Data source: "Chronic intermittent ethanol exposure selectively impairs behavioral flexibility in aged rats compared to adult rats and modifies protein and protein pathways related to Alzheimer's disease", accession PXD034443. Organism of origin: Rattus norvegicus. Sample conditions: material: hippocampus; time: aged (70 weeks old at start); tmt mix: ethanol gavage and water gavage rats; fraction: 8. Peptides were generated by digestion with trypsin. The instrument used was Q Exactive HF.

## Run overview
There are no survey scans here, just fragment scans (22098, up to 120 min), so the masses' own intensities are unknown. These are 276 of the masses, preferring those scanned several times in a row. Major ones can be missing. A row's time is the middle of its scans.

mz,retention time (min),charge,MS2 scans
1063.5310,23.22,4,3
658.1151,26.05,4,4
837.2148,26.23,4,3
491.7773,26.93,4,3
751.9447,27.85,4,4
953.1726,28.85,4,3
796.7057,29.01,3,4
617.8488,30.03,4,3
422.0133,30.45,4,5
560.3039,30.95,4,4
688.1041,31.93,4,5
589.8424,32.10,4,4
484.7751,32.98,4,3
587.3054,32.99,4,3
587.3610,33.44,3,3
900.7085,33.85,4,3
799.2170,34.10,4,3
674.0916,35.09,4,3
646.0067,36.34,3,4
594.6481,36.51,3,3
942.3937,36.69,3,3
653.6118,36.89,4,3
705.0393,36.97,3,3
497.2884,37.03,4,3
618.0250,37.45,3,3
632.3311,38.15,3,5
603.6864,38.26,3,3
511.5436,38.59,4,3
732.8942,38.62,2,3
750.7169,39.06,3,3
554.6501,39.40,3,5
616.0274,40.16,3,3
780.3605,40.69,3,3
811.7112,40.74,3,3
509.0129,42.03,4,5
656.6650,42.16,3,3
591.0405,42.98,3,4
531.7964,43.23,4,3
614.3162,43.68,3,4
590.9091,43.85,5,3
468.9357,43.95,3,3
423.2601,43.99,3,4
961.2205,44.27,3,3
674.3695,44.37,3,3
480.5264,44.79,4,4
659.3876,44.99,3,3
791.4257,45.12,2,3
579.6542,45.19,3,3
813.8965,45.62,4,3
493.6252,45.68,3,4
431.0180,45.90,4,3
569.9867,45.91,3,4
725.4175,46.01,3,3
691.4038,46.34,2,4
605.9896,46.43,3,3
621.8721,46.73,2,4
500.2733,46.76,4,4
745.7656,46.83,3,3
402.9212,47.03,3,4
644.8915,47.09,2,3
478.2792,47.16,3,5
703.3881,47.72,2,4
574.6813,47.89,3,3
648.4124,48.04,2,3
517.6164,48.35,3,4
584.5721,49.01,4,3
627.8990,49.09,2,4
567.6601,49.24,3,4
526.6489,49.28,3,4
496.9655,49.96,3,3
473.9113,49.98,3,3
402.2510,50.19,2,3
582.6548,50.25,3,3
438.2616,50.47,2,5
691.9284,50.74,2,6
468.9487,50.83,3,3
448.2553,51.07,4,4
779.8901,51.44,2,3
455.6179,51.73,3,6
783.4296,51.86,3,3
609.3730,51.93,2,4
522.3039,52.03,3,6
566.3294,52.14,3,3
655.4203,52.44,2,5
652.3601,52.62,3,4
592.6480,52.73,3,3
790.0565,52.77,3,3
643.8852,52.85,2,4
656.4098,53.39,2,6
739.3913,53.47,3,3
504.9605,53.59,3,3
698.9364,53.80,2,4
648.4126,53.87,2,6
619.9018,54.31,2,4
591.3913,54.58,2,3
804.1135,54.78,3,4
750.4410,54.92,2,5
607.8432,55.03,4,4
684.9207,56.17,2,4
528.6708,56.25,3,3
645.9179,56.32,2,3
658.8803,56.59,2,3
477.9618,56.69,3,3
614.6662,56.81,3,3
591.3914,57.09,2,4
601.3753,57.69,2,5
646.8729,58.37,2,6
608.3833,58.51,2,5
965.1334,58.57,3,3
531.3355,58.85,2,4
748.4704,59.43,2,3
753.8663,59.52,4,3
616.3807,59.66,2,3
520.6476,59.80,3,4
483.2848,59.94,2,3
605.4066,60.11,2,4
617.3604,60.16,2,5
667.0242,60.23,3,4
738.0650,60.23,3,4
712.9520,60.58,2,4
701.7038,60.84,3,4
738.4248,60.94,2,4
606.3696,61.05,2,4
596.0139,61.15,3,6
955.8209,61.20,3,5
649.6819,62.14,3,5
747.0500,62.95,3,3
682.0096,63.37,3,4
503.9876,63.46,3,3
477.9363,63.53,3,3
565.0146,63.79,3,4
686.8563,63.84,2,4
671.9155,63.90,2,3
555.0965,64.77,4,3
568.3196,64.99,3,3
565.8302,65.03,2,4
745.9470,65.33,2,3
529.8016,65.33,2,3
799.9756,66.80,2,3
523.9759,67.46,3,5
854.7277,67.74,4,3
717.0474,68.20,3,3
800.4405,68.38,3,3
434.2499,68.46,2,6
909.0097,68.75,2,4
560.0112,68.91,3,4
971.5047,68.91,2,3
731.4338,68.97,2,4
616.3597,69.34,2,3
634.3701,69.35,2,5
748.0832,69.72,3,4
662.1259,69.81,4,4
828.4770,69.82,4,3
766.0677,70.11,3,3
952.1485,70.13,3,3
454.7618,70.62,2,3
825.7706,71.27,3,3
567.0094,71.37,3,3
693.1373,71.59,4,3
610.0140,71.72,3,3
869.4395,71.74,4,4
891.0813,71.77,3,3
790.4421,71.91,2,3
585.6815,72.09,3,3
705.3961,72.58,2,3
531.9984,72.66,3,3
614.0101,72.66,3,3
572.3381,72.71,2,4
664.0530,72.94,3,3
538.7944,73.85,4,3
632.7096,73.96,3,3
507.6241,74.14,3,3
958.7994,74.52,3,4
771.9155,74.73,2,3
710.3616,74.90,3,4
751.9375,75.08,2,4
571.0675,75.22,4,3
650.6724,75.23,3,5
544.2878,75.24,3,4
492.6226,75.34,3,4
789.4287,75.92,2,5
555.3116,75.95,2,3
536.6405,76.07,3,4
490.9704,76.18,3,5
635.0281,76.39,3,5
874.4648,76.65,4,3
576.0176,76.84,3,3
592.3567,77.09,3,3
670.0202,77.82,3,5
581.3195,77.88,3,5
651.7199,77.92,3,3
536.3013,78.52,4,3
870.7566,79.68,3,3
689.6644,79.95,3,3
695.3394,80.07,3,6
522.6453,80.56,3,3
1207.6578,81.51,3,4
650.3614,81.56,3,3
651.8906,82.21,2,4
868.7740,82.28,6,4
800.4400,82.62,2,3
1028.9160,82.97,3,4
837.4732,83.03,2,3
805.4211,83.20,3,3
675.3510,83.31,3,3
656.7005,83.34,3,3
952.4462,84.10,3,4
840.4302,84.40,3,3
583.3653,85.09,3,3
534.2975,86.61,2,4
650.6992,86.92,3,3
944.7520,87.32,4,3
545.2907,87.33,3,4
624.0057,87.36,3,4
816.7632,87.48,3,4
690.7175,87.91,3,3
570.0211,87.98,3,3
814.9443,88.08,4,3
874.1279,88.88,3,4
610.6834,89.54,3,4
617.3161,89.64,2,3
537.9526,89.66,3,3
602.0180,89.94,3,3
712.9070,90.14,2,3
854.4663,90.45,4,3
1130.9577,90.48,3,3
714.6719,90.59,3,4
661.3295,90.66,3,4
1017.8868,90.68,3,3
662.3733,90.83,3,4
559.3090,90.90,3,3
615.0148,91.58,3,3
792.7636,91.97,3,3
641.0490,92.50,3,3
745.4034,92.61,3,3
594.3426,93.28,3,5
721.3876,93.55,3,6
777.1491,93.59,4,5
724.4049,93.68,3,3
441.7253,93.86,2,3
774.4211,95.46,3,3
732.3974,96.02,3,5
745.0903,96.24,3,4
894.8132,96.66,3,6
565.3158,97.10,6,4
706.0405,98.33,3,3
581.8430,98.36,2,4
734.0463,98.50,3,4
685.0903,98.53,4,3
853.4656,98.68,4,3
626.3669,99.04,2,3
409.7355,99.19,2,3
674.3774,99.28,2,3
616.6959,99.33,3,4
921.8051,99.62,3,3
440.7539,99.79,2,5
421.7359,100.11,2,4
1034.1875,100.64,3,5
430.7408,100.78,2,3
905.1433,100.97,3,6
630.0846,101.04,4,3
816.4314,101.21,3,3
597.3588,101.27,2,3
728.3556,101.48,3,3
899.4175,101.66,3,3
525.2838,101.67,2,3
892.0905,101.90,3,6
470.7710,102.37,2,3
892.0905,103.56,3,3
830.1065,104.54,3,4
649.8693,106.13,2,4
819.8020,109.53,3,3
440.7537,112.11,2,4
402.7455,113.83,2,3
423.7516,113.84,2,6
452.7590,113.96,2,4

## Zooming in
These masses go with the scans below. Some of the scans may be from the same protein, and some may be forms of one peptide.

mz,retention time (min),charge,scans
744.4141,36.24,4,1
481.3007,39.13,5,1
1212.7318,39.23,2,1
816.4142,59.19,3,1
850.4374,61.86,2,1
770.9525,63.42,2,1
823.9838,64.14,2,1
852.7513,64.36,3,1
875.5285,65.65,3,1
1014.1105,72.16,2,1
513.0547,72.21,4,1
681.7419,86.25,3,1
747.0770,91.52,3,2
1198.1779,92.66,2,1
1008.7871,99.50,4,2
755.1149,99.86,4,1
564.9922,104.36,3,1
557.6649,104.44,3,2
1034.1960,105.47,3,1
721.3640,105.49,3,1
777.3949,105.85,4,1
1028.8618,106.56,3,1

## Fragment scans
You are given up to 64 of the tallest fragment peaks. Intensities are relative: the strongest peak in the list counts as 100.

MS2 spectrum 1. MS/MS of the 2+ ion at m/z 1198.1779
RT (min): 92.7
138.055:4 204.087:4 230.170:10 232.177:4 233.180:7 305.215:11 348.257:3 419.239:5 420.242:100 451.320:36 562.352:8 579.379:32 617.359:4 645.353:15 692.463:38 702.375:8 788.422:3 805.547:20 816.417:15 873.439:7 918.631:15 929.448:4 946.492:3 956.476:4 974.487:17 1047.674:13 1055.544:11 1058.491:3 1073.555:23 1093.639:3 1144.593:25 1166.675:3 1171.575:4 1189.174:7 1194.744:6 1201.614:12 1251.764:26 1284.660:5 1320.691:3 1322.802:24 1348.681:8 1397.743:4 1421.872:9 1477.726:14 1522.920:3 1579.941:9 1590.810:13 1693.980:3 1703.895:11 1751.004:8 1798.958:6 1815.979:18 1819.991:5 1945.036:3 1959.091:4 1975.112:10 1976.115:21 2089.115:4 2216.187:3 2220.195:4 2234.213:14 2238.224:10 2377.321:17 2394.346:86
Putative IDs:
  (tmtpro)-DPQGNGTVAGFELLLQK(tmtpro): 0.99
What each peak is: 305.22 = tag ion, 420.24 = b1, 451.32 = y1, 562.35 = y2-NH3, 579.38 = y2, 617.36 = a3, 645.35 = b3, 692.46 = y3, 702.38 = b4, 788.42 = a5, 805.55 = y4, 816.42 = b5, 873.44 = b6, 918.63 = y5, 946.49 = a7, 956.48 = b7-H2O, 974.49 = b7, 1047.67 = y6, 1055.54 = b8-H2O, 1073.56 = b8, 1144.59 = b9, 1189.17 = precursor-H2O²⁺, 1194.74 = y7, 1201.61 = b10, 1251.76 = y8, 1320.69 = a11, 1322.80 = y9, 1348.68 = b11, 1421.87 = y10, 1477.73 = b12, 1522.92 = y11, 1579.94 = y12, 1590.81 = b13, 1693.98 = y13, 1703.90 = b14, 1751.00 = y14, 1798.96 = b15-H2O, 1945.04 = b16, 1959.09 = y16-NH3, 1976.12 = y16

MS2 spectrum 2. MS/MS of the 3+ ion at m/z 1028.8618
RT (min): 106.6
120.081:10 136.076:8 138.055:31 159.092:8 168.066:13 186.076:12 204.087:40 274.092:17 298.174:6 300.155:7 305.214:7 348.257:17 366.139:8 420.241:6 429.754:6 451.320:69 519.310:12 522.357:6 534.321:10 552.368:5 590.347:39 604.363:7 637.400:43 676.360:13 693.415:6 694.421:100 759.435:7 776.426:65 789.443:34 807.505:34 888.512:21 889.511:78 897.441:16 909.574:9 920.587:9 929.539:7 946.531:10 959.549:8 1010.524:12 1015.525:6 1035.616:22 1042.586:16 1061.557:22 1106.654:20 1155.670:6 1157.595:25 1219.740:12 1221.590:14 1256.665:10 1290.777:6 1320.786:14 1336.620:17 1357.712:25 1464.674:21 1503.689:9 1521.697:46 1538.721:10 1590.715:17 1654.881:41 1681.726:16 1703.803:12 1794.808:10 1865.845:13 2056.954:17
Putative IDs:
  (tmtpro)-DVAWLGDC(cam)DQGC(cam)LALADLLGWK(tmtpro): 0.99
What each peak is: 159.09 = immonium W, 300.16 = internal-LAD, 305.21 = tag ion, 420.24 = b1, 451.32 = y1, 519.31 = b2, 590.35 = b3, 637.40 = y2, 694.42 = y3, 776.43 = b4, 807.51 = y4, 889.51 = b5, 920.59 = y5, 946.53 = b6, 1035.62 = y6, 1061.56 = b7, 1106.65 = y7, 1219.74 = y8, 1221.59 = b8, 1290.78 = y9, 1336.62 = b9, 1464.67 = b10, 1503.69 = b11-H2O, 1521.70 = b11, 1681.73 = b12, 1794.81 = b13, 1865.85 = b14

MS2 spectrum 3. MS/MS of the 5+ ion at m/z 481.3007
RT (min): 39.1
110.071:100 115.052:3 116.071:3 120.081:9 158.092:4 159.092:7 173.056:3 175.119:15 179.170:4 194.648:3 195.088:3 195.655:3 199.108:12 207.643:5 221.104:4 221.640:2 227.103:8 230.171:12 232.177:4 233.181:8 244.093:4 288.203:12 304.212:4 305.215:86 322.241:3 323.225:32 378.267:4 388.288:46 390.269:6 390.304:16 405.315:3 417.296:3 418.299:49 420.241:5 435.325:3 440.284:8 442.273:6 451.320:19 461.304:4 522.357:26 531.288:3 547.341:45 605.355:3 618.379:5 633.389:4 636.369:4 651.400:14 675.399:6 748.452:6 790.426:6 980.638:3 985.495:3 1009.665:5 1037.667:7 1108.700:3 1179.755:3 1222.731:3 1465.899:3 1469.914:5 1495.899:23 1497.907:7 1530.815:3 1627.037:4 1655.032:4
Putative IDs:
  (tmtpro)-LEAGDK(tmtpro)K(tmtpro)PEAK(tmtpro): 0.99
What each peak is: 244.09 = internal-AGD, 305.22 = tag ion, 390.30 = a1, 418.30 = b1, 451.32 = y1, 522.36 = y2, 547.34 = b2, 605.36 = internal-GDK(tmtpro), 618.38 = b3, 633.39 = y3-H2O, 651.40 = y3, 675.40 = b4, 748.45 = y4, 790.43 = b5, 980.64 = internal-DK(tmtpro)K(tmtpro), 1037.67 = internal-GDK(tmtpro)K(tmtpro), 1222.73 = b6, 1627.04 = a7, 1655.03 = b7

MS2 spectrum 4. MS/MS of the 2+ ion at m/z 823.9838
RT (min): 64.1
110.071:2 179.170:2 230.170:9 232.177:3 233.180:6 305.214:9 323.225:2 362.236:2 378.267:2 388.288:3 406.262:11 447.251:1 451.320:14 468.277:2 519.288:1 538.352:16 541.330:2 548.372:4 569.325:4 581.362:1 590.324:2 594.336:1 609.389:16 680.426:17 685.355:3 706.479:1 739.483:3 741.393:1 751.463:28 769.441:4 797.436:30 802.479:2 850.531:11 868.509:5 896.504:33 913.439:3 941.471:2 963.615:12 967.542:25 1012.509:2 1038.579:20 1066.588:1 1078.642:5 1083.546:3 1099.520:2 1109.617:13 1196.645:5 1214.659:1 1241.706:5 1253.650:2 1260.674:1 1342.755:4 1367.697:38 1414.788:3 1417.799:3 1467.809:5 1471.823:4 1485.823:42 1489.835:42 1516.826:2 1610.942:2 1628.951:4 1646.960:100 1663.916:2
Putative IDs:
  (tmtpro)-TYDLVAAASK(tmtpro): 0.99
What each peak is: 305.21 = tag ion, 378.27 = a1, 406.26 = b1, 451.32 = y1, 538.35 = y2, 541.33 = a2, 569.33 = b2, 609.39 = y3, 680.43 = y4, 751.46 = y5, 769.44 = a4, 797.44 = b4, 850.53 = y6, 868.51 = a5, 896.50 = b5, 963.62 = y7, 967.54 = b6, 1038.58 = b7, 1078.64 = y8, 1109.62 = b8, 1196.65 = b9, 1241.71 = y9, 1646.96 = precursor

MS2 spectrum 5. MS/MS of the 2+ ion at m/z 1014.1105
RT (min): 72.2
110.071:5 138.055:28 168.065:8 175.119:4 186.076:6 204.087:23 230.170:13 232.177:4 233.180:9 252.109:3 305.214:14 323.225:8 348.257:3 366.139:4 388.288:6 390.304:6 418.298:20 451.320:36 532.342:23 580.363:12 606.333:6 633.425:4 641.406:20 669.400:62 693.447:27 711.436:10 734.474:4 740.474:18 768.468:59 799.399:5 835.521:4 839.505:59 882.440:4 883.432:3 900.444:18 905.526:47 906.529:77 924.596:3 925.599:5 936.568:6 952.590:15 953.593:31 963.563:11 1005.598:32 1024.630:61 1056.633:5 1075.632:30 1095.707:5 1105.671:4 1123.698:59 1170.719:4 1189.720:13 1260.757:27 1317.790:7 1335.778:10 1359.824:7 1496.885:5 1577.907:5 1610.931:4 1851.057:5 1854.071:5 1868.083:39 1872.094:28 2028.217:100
Putative IDs:
  (tmtpro)-LNHVAIAVPDLEK(tmtpro): 0.99
What each peak is: 110.07 = immonium H, 305.21 = tag ion, 390.30 = a1, 418.30 = b1, 451.32 = y1, 532.34 = b2, 580.36 = y2, 641.41 = a3, 669.40 = b3, 693.45 = y3, 740.47 = a4, 768.47 = b4, 839.51 = b5, 905.53 = y5, 924.60 = a6, 952.59 = b6, 1005.60 = precursor-NH3²⁺, 1075.63 = y7, 1105.67 = b8-NH3

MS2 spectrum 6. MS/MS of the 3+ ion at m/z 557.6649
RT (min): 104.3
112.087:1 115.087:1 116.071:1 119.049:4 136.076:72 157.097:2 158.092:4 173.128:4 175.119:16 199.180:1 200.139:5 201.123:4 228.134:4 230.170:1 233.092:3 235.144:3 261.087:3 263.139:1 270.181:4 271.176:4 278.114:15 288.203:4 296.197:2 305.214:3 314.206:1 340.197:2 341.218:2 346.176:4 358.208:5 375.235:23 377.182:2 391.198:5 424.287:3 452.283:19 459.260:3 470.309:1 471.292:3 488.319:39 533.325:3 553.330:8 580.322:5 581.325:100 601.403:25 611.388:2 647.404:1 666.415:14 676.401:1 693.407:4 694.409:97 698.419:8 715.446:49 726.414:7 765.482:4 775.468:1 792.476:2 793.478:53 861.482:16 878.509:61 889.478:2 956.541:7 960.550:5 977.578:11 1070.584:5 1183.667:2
Putative IDs:
  (tmtpro)-FEIVYNLLSLR: 0.99
What each peak is: 112.09 = immonium R-NH3, 136.08 = immonium Y, 158.09 = y1-NH3, 173.13 = internal-LS-CO, 175.12 = y1, 200.14 = internal-NL-CO, 201.12 = internal-LS, 228.13 = internal-NL, 235.14 = internal-VY-CO, 263.14 = internal-VY, 271.18 = y2-NH3, 278.11 = internal-YN, 288.20 = y2, 296.20 = internal-LLS-H2O, 305.21 = tag ion, 314.21 = internal-LLS, 341.22 = internal-NLL, 358.21 = y3-NH3, 375.24 = y3, 377.18 = internal-VYN, 391.20 = internal-YNL, 424.29 = a1, 452.28 = b1, 470.31 = y4-H2O, 471.29 = y4-NH3, 488.32 = y4, 553.33 = a2, 581.33 = b2, 601.40 = y5, 666.42 = a3, 676.40 = b3-H2O, 694.41 = b3, 698.42 = y6-NH3, 715.45 = y6, 765.48 = a4, 775.47 = b4-H2O, 793.48 = b4, 861.48 = y7-NH3, 878.51 = y7, 956.54 = b5, 960.55 = y8-NH3, 977.58 = y8, 1070.58 = b6, 1183.67 = b7

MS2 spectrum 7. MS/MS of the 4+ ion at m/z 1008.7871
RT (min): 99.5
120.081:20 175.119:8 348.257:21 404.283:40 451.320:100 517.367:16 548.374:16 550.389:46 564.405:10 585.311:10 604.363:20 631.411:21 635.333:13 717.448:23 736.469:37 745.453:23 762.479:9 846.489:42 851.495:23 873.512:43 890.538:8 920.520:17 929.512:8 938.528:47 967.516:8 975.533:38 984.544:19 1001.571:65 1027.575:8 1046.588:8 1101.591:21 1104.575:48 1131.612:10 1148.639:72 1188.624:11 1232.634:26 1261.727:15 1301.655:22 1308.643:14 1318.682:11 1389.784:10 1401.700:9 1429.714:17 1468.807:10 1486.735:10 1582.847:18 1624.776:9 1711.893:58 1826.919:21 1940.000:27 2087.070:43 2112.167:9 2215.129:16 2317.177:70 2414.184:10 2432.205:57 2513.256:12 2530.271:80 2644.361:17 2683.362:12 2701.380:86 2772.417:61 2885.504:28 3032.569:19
Putative IDs:
  (tmtpro)-VLNNQQFLAGIVDTQFIDENPELFQLRPAQNR: 0.99
What each peak is: 120.08 = immonium F, 175.12 = y1, 404.28 = b1, 517.37 = b2, 585.31 = y5, 631.41 = b3, 745.45 = b4, 873.51 = b5, 984.54 = b6-NH3, 1001.57 = b6, 1131.61 = b7-NH3, 1148.64 = b7, 1261.73 = b8, 1389.78 = b10, 1468.81 = y12, 1582.85 = y13, 1711.89 = y14, 1826.92 = y15, 1940.00 = y16, 2087.07 = y17, 2215.13 = y18, 2414.18 = y20-NH3, 2513.26 = y21-NH3, 2530.27 = y21, 2644.36 = b21-NH3, 2683.36 = y23-NH3, 2772.42 = b22-H2O, 2885.50 = b23-H2O, 3032.57 = b24-H2O

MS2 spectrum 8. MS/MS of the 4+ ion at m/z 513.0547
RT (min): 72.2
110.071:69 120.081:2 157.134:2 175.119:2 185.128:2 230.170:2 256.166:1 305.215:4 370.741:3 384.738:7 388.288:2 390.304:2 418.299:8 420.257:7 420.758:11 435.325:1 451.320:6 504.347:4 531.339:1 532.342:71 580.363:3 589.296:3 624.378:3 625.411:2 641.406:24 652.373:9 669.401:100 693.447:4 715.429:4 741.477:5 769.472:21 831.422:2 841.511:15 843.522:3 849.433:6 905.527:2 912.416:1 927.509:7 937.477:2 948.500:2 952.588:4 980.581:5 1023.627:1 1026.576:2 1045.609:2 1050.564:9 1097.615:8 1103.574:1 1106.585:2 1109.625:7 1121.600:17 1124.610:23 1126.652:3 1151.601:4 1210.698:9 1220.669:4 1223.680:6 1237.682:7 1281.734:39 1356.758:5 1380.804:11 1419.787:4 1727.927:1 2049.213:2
Relative to scan 5, the neutral mass is about 21.98 Da heavier. Recurring here: that scan's b1, b2, b3, b6, y1, y2 and y3. Shifted by that mass: that scan's y5 to 927.51, y7 to 1097.62.
Putative IDs:
  (tmtpro)-LNHVAIAVPDLEK(tmtpro) with a sodium ion in place of a proton (+21.982 Da); the site is not settled: 0.90
What each peak is: 110.07 = immonium H, 157.13 = internal-AI-CO, 185.13 = internal-AI, 256.17 = internal-AIA, 305.22 = tag ion, 384.74 = b4²⁺, 390.30 = a1, 418.30 = b1, 420.26 = b5²⁺, 451.32 = y1, 504.35 = a2, 532.34 = b2, 580.36 = y2, 641.41 = a3, 652.37 = b3-NH3, 669.40 = b3, 693.45 = y3, 927.51 = y5, 952.59 = b6, 1023.63 = b7, 1026.58 = y6, 1097.62 = y7, 1210.70 = y8, 1281.73 = y9, 1356.76 = b10, 1380.80 = y10

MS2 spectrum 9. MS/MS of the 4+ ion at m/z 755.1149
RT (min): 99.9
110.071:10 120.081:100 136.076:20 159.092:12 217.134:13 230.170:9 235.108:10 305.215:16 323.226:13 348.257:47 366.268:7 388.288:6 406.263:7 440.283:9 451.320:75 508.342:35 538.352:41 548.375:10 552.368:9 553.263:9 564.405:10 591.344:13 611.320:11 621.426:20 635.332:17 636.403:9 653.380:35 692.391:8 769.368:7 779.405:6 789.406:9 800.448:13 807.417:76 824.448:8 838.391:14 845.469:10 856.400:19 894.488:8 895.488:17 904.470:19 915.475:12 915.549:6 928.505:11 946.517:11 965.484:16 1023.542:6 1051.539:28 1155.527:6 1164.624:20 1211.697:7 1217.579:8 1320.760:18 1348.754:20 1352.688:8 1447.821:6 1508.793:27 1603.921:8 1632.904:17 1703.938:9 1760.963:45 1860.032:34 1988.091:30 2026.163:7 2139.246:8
Putative IDs:
  (tmtpro)-TGQTDPFLGMMM(ox)GLGGGMDFDSK(tmtpro): 0.45
  (tmtpro)-TGQTDPFLGMM(ox)MGLGGGMDFDSK(tmtpro): 0.45
  (tmtpro)-TGQTDPFLGM(ox)MMGLGGGMDFDSK(tmtpro): 0.05
What each peak is (best match): 120.08 = immonium F, 305.22 = tag ion, 406.26 = b1, 451.32 = y1, 538.35 = y2, 591.34 = b3, 653.38 = y3, 692.39 = b4, 789.41 = b5-H2O, 800.45 = y4, 807.42 = b5, 904.47 = b6, 915.48 = y5, 1023.54 = a7, 1051.54 = b7, 1164.62 = b8, 1217.58 = y9, 1352.69 = b10

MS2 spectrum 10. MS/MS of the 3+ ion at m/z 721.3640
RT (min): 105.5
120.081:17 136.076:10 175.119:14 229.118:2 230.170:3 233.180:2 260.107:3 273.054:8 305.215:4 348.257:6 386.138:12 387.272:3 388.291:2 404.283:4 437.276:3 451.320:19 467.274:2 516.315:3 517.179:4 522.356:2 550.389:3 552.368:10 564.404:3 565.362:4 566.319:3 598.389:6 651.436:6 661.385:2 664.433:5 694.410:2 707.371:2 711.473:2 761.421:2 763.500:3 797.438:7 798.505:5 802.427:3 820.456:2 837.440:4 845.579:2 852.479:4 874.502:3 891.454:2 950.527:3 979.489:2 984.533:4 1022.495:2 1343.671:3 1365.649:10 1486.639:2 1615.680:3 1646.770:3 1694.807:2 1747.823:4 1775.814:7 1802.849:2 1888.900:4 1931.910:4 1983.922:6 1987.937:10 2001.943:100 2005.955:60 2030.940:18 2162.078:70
Putative IDs:
  (tmtpro)-YSLEYYMGLAEELVR, carrying a sodium ion in place of a proton (+21.982 Da) at an undetermined site: 0.25
  another sequence or form: 0.75
What each peak is: 136.08 = immonium Y, 175.12 = y1, 305.22 = tag ion, 387.27 = y3, 516.32 = y4, 1343.67 = y11, 1646.77 = b11, 1694.81 = y14, 1747.82 = a12, 1775.81 = b12, 1888.90 = b13, 2162.08 = precursor

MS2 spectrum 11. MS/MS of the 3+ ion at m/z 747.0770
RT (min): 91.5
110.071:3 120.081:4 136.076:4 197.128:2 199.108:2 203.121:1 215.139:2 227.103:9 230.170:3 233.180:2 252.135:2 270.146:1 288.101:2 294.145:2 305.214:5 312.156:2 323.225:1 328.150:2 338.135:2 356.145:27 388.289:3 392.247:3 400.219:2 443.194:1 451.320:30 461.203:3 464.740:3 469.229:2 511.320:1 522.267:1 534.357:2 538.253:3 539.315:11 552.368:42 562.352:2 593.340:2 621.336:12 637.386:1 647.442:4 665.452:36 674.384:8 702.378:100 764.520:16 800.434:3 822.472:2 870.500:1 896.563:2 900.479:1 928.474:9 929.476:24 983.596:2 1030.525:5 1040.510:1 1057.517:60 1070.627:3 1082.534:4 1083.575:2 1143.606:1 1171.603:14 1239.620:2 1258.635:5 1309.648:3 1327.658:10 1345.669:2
Putative IDs:
  (tmtpro)-SFYPEEISSMVLTK(tmtpro): 0.99
What each peak is: 120.08 = immonium F, 136.08 = immonium Y, 197.13 = internal-LT-H2O, 199.11 = internal-PE-CO, 215.14 = internal-LT, 227.10 = internal-PE, 305.21 = tag ion, 338.14 = internal-PEE-H2O, 356.15 = internal-PEE, 392.25 = b1, 451.32 = y1, 469.23 = internal-PEEI, 511.32 = a2, 534.36 = y2-H2O, 539.32 = b2, 552.37 = y2, 647.44 = y3-H2O, 665.45 = y3, 674.38 = a3, 702.38 = b3, 764.52 = y4, 900.48 = a5, 928.47 = b5, 1057.52 = b6, 1239.62 = b8-H2O

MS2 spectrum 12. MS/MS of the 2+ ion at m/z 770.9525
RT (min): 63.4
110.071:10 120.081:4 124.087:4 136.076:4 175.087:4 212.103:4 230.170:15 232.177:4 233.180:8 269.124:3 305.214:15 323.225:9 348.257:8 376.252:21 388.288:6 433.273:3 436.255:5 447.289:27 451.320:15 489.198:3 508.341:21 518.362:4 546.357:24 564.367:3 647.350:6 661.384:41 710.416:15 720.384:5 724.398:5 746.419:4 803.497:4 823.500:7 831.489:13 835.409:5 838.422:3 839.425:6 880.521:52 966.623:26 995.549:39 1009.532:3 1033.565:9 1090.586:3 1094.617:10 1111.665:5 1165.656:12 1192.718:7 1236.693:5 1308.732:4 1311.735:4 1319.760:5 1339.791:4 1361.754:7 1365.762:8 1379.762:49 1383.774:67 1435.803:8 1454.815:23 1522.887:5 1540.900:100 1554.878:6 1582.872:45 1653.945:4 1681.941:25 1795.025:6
Putative IDs:
  (tmtpro)-AGLDGSERK(tmtpro): 0.98
What each peak is: 305.21 = tag ion, 348.26 = a1, 376.25 = b1, 433.27 = b2, 451.32 = y1, 518.36 = a3, 546.36 = b3, 661.38 = b4, 823.50 = y4, 880.52 = y5, 995.55 = y6, 1090.59 = b8, 1165.66 = y8, 1540.90 = precursor

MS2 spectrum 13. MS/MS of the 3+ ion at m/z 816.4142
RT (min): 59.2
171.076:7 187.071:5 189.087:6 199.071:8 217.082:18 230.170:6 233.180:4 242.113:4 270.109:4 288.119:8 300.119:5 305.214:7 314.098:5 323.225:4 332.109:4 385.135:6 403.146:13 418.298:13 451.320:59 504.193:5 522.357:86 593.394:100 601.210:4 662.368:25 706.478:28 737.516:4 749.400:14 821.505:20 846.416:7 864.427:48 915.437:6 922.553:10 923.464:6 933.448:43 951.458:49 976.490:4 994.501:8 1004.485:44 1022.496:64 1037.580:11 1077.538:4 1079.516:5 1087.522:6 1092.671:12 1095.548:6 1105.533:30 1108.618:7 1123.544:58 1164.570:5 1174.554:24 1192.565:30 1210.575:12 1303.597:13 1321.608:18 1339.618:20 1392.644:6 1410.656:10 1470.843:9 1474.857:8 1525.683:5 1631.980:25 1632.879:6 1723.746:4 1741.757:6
Putative IDs:
  (tmtpro)-LEDSDSATSEADTDIAAK(tmtpro): 0.99
What each peak is: 171.08 = internal-TS-H2O, 187.07 = internal-AD, 189.09 = internal-TS, 199.07 = internal-SE-H2O, 217.08 = internal-SE, 270.11 = internal-SEA-H2O, 288.12 = internal-SEA, 305.21 = tag ion, 314.10 = internal-EDS-H2O, 332.11 = internal-EDS, 403.15 = internal-SEAD, 418.30 = b1, 451.32 = y1, 522.36 = y2, 593.39 = y3, 662.37 = b3, 706.48 = y4, 749.40 = b4, 821.51 = y5, 846.42 = b5-H2O, 864.43 = b5, 922.55 = y6, 923.46 = a6, 933.45 = b6-H2O, 951.46 = b6, 994.50 = a7, 1004.49 = b7-H2O, 1022.50 = b7, 1037.58 = y7, 1095.55 = a8, 1105.53 = b8-H2O, 1108.62 = y8, 1123.54 = b8, 1192.57 = b9-H2O, 1210.58 = b9, 1321.61 = b10-H2O, 1339.62 = b10, 1392.64 = b11-H2O, 1410.66 = b11, 1525.68 = b12, 1723.75 = b14-H2O, 1741.76 = b14

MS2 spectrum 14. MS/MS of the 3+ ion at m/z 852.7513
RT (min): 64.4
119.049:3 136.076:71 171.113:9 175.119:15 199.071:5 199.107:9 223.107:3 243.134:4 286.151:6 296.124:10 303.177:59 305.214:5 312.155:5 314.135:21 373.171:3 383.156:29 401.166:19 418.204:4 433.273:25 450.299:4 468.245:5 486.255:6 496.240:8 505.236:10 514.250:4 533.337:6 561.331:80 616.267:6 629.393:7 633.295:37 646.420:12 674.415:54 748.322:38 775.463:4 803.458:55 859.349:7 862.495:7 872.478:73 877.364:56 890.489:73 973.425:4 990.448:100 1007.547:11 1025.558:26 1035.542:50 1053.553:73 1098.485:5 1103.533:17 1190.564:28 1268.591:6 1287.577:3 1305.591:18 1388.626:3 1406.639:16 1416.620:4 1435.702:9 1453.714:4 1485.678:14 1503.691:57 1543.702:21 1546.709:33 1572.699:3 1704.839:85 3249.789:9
Putative IDs:
  (tmtpro)-QQIESYPTDSILEDQSDQR: 0.99
What each peak is: 136.08 = immonium Y, 171.11 = internal-PT-CO, 175.12 = y1, 199.11 = internal-PT, 243.13 = internal-IE, 286.15 = y2-NH3, 296.12 = internal-PTD-H2O, 303.18 = y2, 305.21 = tag ion, 314.14 = internal-PTD, 401.17 = internal-PTDS, 418.20 = y3, 433.27 = b1, 505.24 = y4, 514.25 = internal-PTDSI, 533.34 = a2, 561.33 = b2, 616.27 = y5-NH3, 633.30 = y5, 646.42 = a3, 674.42 = b3, 748.32 = y6, 775.46 = a4, 803.46 = b4, 859.35 = y7-H2O, 862.50 = a5, 872.48 = b5-H2O, 877.36 = y7, 890.49 = b5, 973.43 = y8-NH3, 990.45 = y8, 1025.56 = a6, 1035.54 = b6-H2O, 1053.55 = b6, 1103.53 = y9, 1190.56 = y10, 1287.58 = y11-H2O, 1305.59 = y11, 1388.63 = y12-H2O, 1406.64 = y12, 1435.70 = b10-H2O, 1453.71 = b10, 1485.68 = y13-H2O, 1503.69 = y13

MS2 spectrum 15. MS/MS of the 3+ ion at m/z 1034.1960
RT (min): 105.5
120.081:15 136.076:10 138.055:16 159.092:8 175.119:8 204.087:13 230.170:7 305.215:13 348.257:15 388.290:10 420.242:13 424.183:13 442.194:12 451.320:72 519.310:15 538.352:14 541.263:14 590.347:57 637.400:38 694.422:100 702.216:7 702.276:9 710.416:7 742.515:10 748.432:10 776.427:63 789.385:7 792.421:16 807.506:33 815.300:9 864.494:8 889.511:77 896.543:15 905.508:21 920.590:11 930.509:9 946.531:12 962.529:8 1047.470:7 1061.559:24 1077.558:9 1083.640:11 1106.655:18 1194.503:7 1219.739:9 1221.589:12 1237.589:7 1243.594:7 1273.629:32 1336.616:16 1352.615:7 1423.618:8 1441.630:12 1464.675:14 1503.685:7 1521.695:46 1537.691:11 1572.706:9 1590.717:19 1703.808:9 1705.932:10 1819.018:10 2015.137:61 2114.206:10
Putative IDs: no reliable match

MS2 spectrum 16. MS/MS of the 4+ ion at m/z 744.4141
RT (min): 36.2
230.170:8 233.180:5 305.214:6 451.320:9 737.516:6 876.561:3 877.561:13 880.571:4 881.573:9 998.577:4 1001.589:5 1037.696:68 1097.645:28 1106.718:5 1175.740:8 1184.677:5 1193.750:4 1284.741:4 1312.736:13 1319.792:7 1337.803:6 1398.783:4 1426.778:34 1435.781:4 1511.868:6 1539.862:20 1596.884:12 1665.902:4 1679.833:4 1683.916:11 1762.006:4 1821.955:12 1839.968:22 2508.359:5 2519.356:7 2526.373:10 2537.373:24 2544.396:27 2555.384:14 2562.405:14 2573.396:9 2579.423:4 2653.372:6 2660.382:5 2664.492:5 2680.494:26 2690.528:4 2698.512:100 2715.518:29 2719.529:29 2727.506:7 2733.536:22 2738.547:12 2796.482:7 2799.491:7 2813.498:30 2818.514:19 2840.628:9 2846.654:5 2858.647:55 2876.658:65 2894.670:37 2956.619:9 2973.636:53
Putative IDs:
  (tmtpro)-K(tmtpro)STGDSQNLGSSS(ph)PGK(tmtpro)K(tmtpro): 0.90
What each peak is: 305.21 = tag ion, 451.32 = y1, 737.52 = b1, 1037.70 = y4, 1097.65 = b5, 1106.72 = y5-H3PO4, 1184.68 = b6, 1193.75 = y6-H3PO4, 1284.74 = a7, 1312.74 = b7, 1337.80 = y8-H3PO4, 1398.78 = a8, 1426.78 = b8, 1435.78 = y8, 1511.87 = a9, 1539.86 = b9, 1596.88 = b10, 1665.90 = b11-H2O, 1683.92 = b11, 1839.97 = b13-H3PO4

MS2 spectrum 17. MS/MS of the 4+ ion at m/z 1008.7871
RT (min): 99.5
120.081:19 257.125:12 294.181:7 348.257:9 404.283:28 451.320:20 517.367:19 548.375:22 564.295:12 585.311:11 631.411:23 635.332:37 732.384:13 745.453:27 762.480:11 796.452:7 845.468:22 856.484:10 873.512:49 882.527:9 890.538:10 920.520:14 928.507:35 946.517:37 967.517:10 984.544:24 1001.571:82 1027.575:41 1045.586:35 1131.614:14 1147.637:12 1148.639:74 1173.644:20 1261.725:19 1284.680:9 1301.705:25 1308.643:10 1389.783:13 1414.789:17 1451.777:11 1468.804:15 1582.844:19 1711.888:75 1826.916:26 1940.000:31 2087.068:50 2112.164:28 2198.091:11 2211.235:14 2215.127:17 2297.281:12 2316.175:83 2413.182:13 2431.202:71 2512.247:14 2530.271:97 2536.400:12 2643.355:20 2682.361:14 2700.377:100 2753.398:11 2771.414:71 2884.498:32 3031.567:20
Same precursor as scan 7 and at about the same time. Shared peaks include scan 7's y12, y13, y14, y15, y16, y17, y18 and y21.
Putative IDs:
  (tmtpro)-VLNNQQFLAGIVDTQFIDENPELFQLRPAQNR: 0.99
What each peak is: 120.08 = immonium F, 257.13 = internal-QQ, 404.28 = b1, 517.37 = b2, 585.31 = y5, 631.41 = b3, 745.45 = b4, 856.48 = b5-NH3, 873.51 = b5, 984.54 = b6-NH3, 1001.57 = b6, 1131.61 = b7-NH3, 1148.64 = b7, 1261.73 = b8, 1389.78 = b10, 1451.78 = y12-NH3, 1468.80 = y12, 1582.84 = y13, 1711.89 = y14, 1826.92 = y15, 1940.00 = y16, 2087.07 = y17, 2198.09 = y18-NH3, 2215.13 = y18, 2316.18 = y19, 2413.18 = y20-H2O, 2431.20 = y20, 2512.25 = y21-H2O, 2530.27 = y21, 2643.36 = y22, 2682.36 = y23-H2O, 2700.38 = y23, 2753.40 = y24-H2O, 2771.41 = y24, 2884.50 = y25, 3031.57 = y26

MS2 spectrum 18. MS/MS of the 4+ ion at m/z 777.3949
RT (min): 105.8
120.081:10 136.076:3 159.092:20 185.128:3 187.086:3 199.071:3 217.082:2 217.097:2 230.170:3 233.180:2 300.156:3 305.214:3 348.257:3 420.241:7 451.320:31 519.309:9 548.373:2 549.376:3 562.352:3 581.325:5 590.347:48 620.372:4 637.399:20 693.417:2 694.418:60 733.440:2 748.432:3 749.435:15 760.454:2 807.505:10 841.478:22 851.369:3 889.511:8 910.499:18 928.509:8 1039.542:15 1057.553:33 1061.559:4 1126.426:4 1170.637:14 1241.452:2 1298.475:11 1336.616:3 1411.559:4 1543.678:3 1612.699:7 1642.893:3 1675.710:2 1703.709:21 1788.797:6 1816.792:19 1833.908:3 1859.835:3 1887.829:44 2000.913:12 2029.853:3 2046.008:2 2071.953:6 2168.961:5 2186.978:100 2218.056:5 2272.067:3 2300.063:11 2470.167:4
Putative IDs: no confident match

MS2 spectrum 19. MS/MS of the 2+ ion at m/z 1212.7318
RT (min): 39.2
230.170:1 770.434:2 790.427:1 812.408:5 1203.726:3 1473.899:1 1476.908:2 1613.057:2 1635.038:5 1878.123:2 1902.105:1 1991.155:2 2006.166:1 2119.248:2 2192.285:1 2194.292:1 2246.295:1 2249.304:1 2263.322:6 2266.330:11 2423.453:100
Putative IDs:
  (tmtpro)-LEAGDK(tmtpro)K(tmtpro)PEAK(tmtpro) with a sodium ion in place of a proton (+21.982 Da); the site is not settled: 0.40
  another sequence or form: 0.60
What each peak is: 812.41 = b5, 1203.73 = precursor-H2O²⁺, 1613.06 = y6, 1878.12 = y9

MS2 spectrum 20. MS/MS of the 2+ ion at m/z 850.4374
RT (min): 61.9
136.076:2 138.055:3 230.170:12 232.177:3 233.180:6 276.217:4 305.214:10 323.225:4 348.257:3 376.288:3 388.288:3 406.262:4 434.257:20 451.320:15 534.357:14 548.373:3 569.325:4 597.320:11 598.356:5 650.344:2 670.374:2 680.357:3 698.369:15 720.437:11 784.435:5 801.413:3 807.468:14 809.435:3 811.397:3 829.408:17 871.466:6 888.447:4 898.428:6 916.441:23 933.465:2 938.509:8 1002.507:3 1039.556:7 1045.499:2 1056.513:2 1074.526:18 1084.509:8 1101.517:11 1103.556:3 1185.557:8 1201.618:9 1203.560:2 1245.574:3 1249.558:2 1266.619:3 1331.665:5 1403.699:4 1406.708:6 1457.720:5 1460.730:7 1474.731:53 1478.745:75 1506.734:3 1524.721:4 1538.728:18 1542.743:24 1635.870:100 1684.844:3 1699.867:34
Putative IDs:
  (tmtpro)-EYTMSWM(ox)K(tmtpro): 0.99
What each peak is: 136.08 = immonium Y, 305.21 = tag ion, 406.26 = a1, 434.26 = b1, 451.32 = y1, 534.36 = y2-CH4SO, 569.33 = a2, 597.32 = b2, 598.36 = y2, 670.37 = a3, 680.36 = b3-H2O, 698.37 = b3, 720.44 = y3-CH4SO, 784.44 = y3, 801.41 = a4, 807.47 = y4-CH4SO, 811.40 = b4-H2O, 829.41 = b4, 871.47 = y4, 888.45 = a5, 898.43 = b5-H2O, 916.44 = b5, 938.51 = y5-CH4SO, 1002.51 = y5, 1039.56 = y6-CH4SO, 1084.51 = b6-H2O, 1103.56 = y6, 1185.56 = b7-CH4SO, 1249.56 = b7, 1266.62 = y7, 1699.87 = precursor

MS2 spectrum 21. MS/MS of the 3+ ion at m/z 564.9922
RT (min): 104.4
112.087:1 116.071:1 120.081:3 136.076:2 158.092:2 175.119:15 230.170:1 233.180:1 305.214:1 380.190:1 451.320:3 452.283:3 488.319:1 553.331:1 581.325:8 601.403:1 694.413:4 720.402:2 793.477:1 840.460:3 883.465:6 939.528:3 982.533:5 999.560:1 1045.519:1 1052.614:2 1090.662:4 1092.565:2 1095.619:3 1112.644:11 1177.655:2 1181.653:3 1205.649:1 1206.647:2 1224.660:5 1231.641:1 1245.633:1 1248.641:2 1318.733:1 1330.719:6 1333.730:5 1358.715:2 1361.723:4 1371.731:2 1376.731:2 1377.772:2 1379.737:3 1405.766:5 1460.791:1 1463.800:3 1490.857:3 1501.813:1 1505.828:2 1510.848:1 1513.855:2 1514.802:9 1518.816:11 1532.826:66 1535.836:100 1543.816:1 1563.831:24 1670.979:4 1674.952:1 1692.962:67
Putative IDs: unknown

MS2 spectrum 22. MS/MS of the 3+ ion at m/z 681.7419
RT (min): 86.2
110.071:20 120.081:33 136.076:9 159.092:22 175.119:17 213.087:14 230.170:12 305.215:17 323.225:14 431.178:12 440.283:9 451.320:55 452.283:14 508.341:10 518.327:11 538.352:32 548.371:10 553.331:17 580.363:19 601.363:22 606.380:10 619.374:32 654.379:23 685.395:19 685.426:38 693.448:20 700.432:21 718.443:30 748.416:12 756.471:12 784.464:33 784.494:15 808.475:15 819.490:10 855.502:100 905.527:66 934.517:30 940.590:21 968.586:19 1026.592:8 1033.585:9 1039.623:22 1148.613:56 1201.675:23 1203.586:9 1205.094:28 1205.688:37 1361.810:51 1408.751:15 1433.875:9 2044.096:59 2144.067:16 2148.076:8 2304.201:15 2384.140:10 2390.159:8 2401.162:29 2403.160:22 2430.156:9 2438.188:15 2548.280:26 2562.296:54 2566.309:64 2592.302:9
Compared with scan 5, this peptide measures about 16.00 Da heavier. The peaks in common include scan 5's y1, y2, y3 and y5. Moved by the same mass: that scan's b3 to 685.40, b4 to 784.46, b5 to 855.50, b6 to 968.59.
Putative IDs:
  (tmtpro)-LNH(ox)VAIAVPDLEK(tmtpro): 0.70
  another sequence or form: 0.30
What each peak is: 110.07 = immonium H, 305.22 = tag ion, 451.32 = y1, 580.36 = y2, 685.40 = b3, 693.45 = y3, 756.47 = a4, 784.46 = b4, 808.48 = y4, 855.50 = b5, 905.53 = y5, 940.59 = a6, 968.59 = b6, 1039.62 = b7

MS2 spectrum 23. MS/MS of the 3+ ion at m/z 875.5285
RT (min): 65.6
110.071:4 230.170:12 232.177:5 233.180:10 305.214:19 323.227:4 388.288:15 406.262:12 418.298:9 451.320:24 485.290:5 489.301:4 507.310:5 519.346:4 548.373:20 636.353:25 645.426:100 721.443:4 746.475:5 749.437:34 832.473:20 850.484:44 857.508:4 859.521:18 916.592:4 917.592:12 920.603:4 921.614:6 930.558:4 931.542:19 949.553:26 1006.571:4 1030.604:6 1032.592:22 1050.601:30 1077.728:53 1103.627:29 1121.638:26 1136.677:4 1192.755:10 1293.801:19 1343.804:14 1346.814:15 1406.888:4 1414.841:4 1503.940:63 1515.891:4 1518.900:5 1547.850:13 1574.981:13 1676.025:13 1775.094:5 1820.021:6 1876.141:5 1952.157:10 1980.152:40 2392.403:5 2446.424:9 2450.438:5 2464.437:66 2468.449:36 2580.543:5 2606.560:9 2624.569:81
Putative IDs:
  (tmtpro)-TTELTVTAPLTDK(tmtpro)PPK(tmtpro): 0.99
What each peak is: 305.21 = tag ion, 406.26 = b1, 451.32 = y1, 489.30 = b2-H2O, 507.31 = b2, 548.37 = y2, 636.35 = b3, 645.43 = y3, 721.44 = a4, 749.44 = b4, 832.47 = b5-H2O, 850.48 = b5, 859.52 = internal-PLTDK(tmtpro), 931.54 = b6-H2O, 949.55 = b6, 1032.59 = b7-H2O, 1050.60 = b7, 1077.73 = y4, 1103.63 = b8-H2O, 1121.64 = b8, 1192.76 = y5, 1293.80 = y6, 1406.89 = y7, 1503.94 = y8, 1547.85 = b12, 1574.98 = y9, 1676.03 = y10, 1775.09 = y11, 1876.14 = y12, 1952.16 = a13, 1980.15 = b13, 2624.57 = precursor

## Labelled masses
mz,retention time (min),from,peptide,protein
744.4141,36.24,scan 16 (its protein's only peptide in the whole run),(tmtpro)-K(tmtpro)STGDSQNLGSSS(ph)PGK(tmtpro)K(tmtpro),Gas7 (rests on one peptide)
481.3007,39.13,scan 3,(tmtpro)-LEAGDK(tmtpro)K(tmtpro)PEAK(tmtpro),Ndufs3
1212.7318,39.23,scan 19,(tmtpro)-LEAGDK(tmtpro)K(tmtpro)PEAK(tmtpro) with a sodium ion in place of a proton (+21.982 Da); the site is not settled (only a guess),"Ndufs3, if the peptide is right"
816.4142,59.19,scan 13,(tmtpro)-LEDSDSATSEADTDIAAK(tmtpro),Cep41
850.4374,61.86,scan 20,(tmtpro)-EYTMSWM(ox)K(tmtpro),Sirt2
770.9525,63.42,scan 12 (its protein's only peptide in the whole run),(tmtpro)-AGLDGSERK(tmtpro),Nid2 (rests on one peptide)
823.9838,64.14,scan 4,(tmtpro)-TYDLVAAASK(tmtpro),Gucy1b1
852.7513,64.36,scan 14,(tmtpro)-QQIESYPTDSILEDQSDQR,Smarcb1
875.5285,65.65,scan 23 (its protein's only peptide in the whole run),(tmtpro)-TTELTVTAPLTDK(tmtpro)PPK(tmtpro),Il1rapl1 (rests on one peptide)
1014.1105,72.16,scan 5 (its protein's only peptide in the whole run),(tmtpro)-LNHVAIAVPDLEK(tmtpro),Mcee (rests on one peptide)
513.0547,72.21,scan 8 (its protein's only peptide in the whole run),"(tmtpro)-LNHVAIAVPDLEK(tmtpro) and a sodium ion in place of a proton (+21.982 Da), position not fixed by the fragments",Mcee (rests on one peptide)
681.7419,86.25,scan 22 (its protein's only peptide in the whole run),(tmtpro)-LNH(ox)VAIAVPDLEK(tmtpro) (uncertain),"Mcee, if the peptide is right (rests on one peptide)"
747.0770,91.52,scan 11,(tmtpro)-SFYPEEISSMVLTK(tmtpro),Hspa1b
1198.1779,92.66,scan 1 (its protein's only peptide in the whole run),(tmtpro)-DPQGNGTVAGFELLLQK(tmtpro),Gas7 (rests on one peptide)
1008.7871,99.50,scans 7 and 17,(tmtpro)-VLNNQQFLAGIVDTQFIDENPELFQLRPAQNR,Pc
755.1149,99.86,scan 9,(tmtpro)-TGQTDPFLGMMM(ox)GLGGGMDFDSK(tmtpro) (site uncertain),Sirt2
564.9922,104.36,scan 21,not assigned,-
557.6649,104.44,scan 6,(tmtpro)-FEIVYNLLSLR,Ndufs3
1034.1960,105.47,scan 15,not assigned,-
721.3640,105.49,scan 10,(tmtpro)-YSLEYYMGLAEELVR + a sodium ion in place of a proton (+21.982 Da) (site open) (only a guess),"Pc, if the peptide is right"
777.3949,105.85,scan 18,not assigned,-
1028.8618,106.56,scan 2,(tmtpro)-DVAWLGDC(cam)DQGC(cam)LALADLLGWK(tmtpro),Sirt2

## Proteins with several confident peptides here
- Scans 1 and 16: 2 peptides of Growth arrest-specific protein 7 (Gas7, A0A8I5ZM72). These scans cover residues 151-167 and 210-226 of its 476 residues.
- Scans 2, 9 and 20: 3 peptides of NAD-dependent protein deacetylase sirtuin-2 (Sirt2, Q5RJQ4). These scans cover residues 166-173, 253-275 and 280-301 of its 350 residues.
- Scans 3 and 6: 2 peptides of NADH dehydrogenase [ubiquinone] iron-sulfur protein 3, mitochondrial (Ndufs3, D3ZG43). These scans cover residues 207-217 and 335-345 of its 345 residues. Scan 19 may belong here too.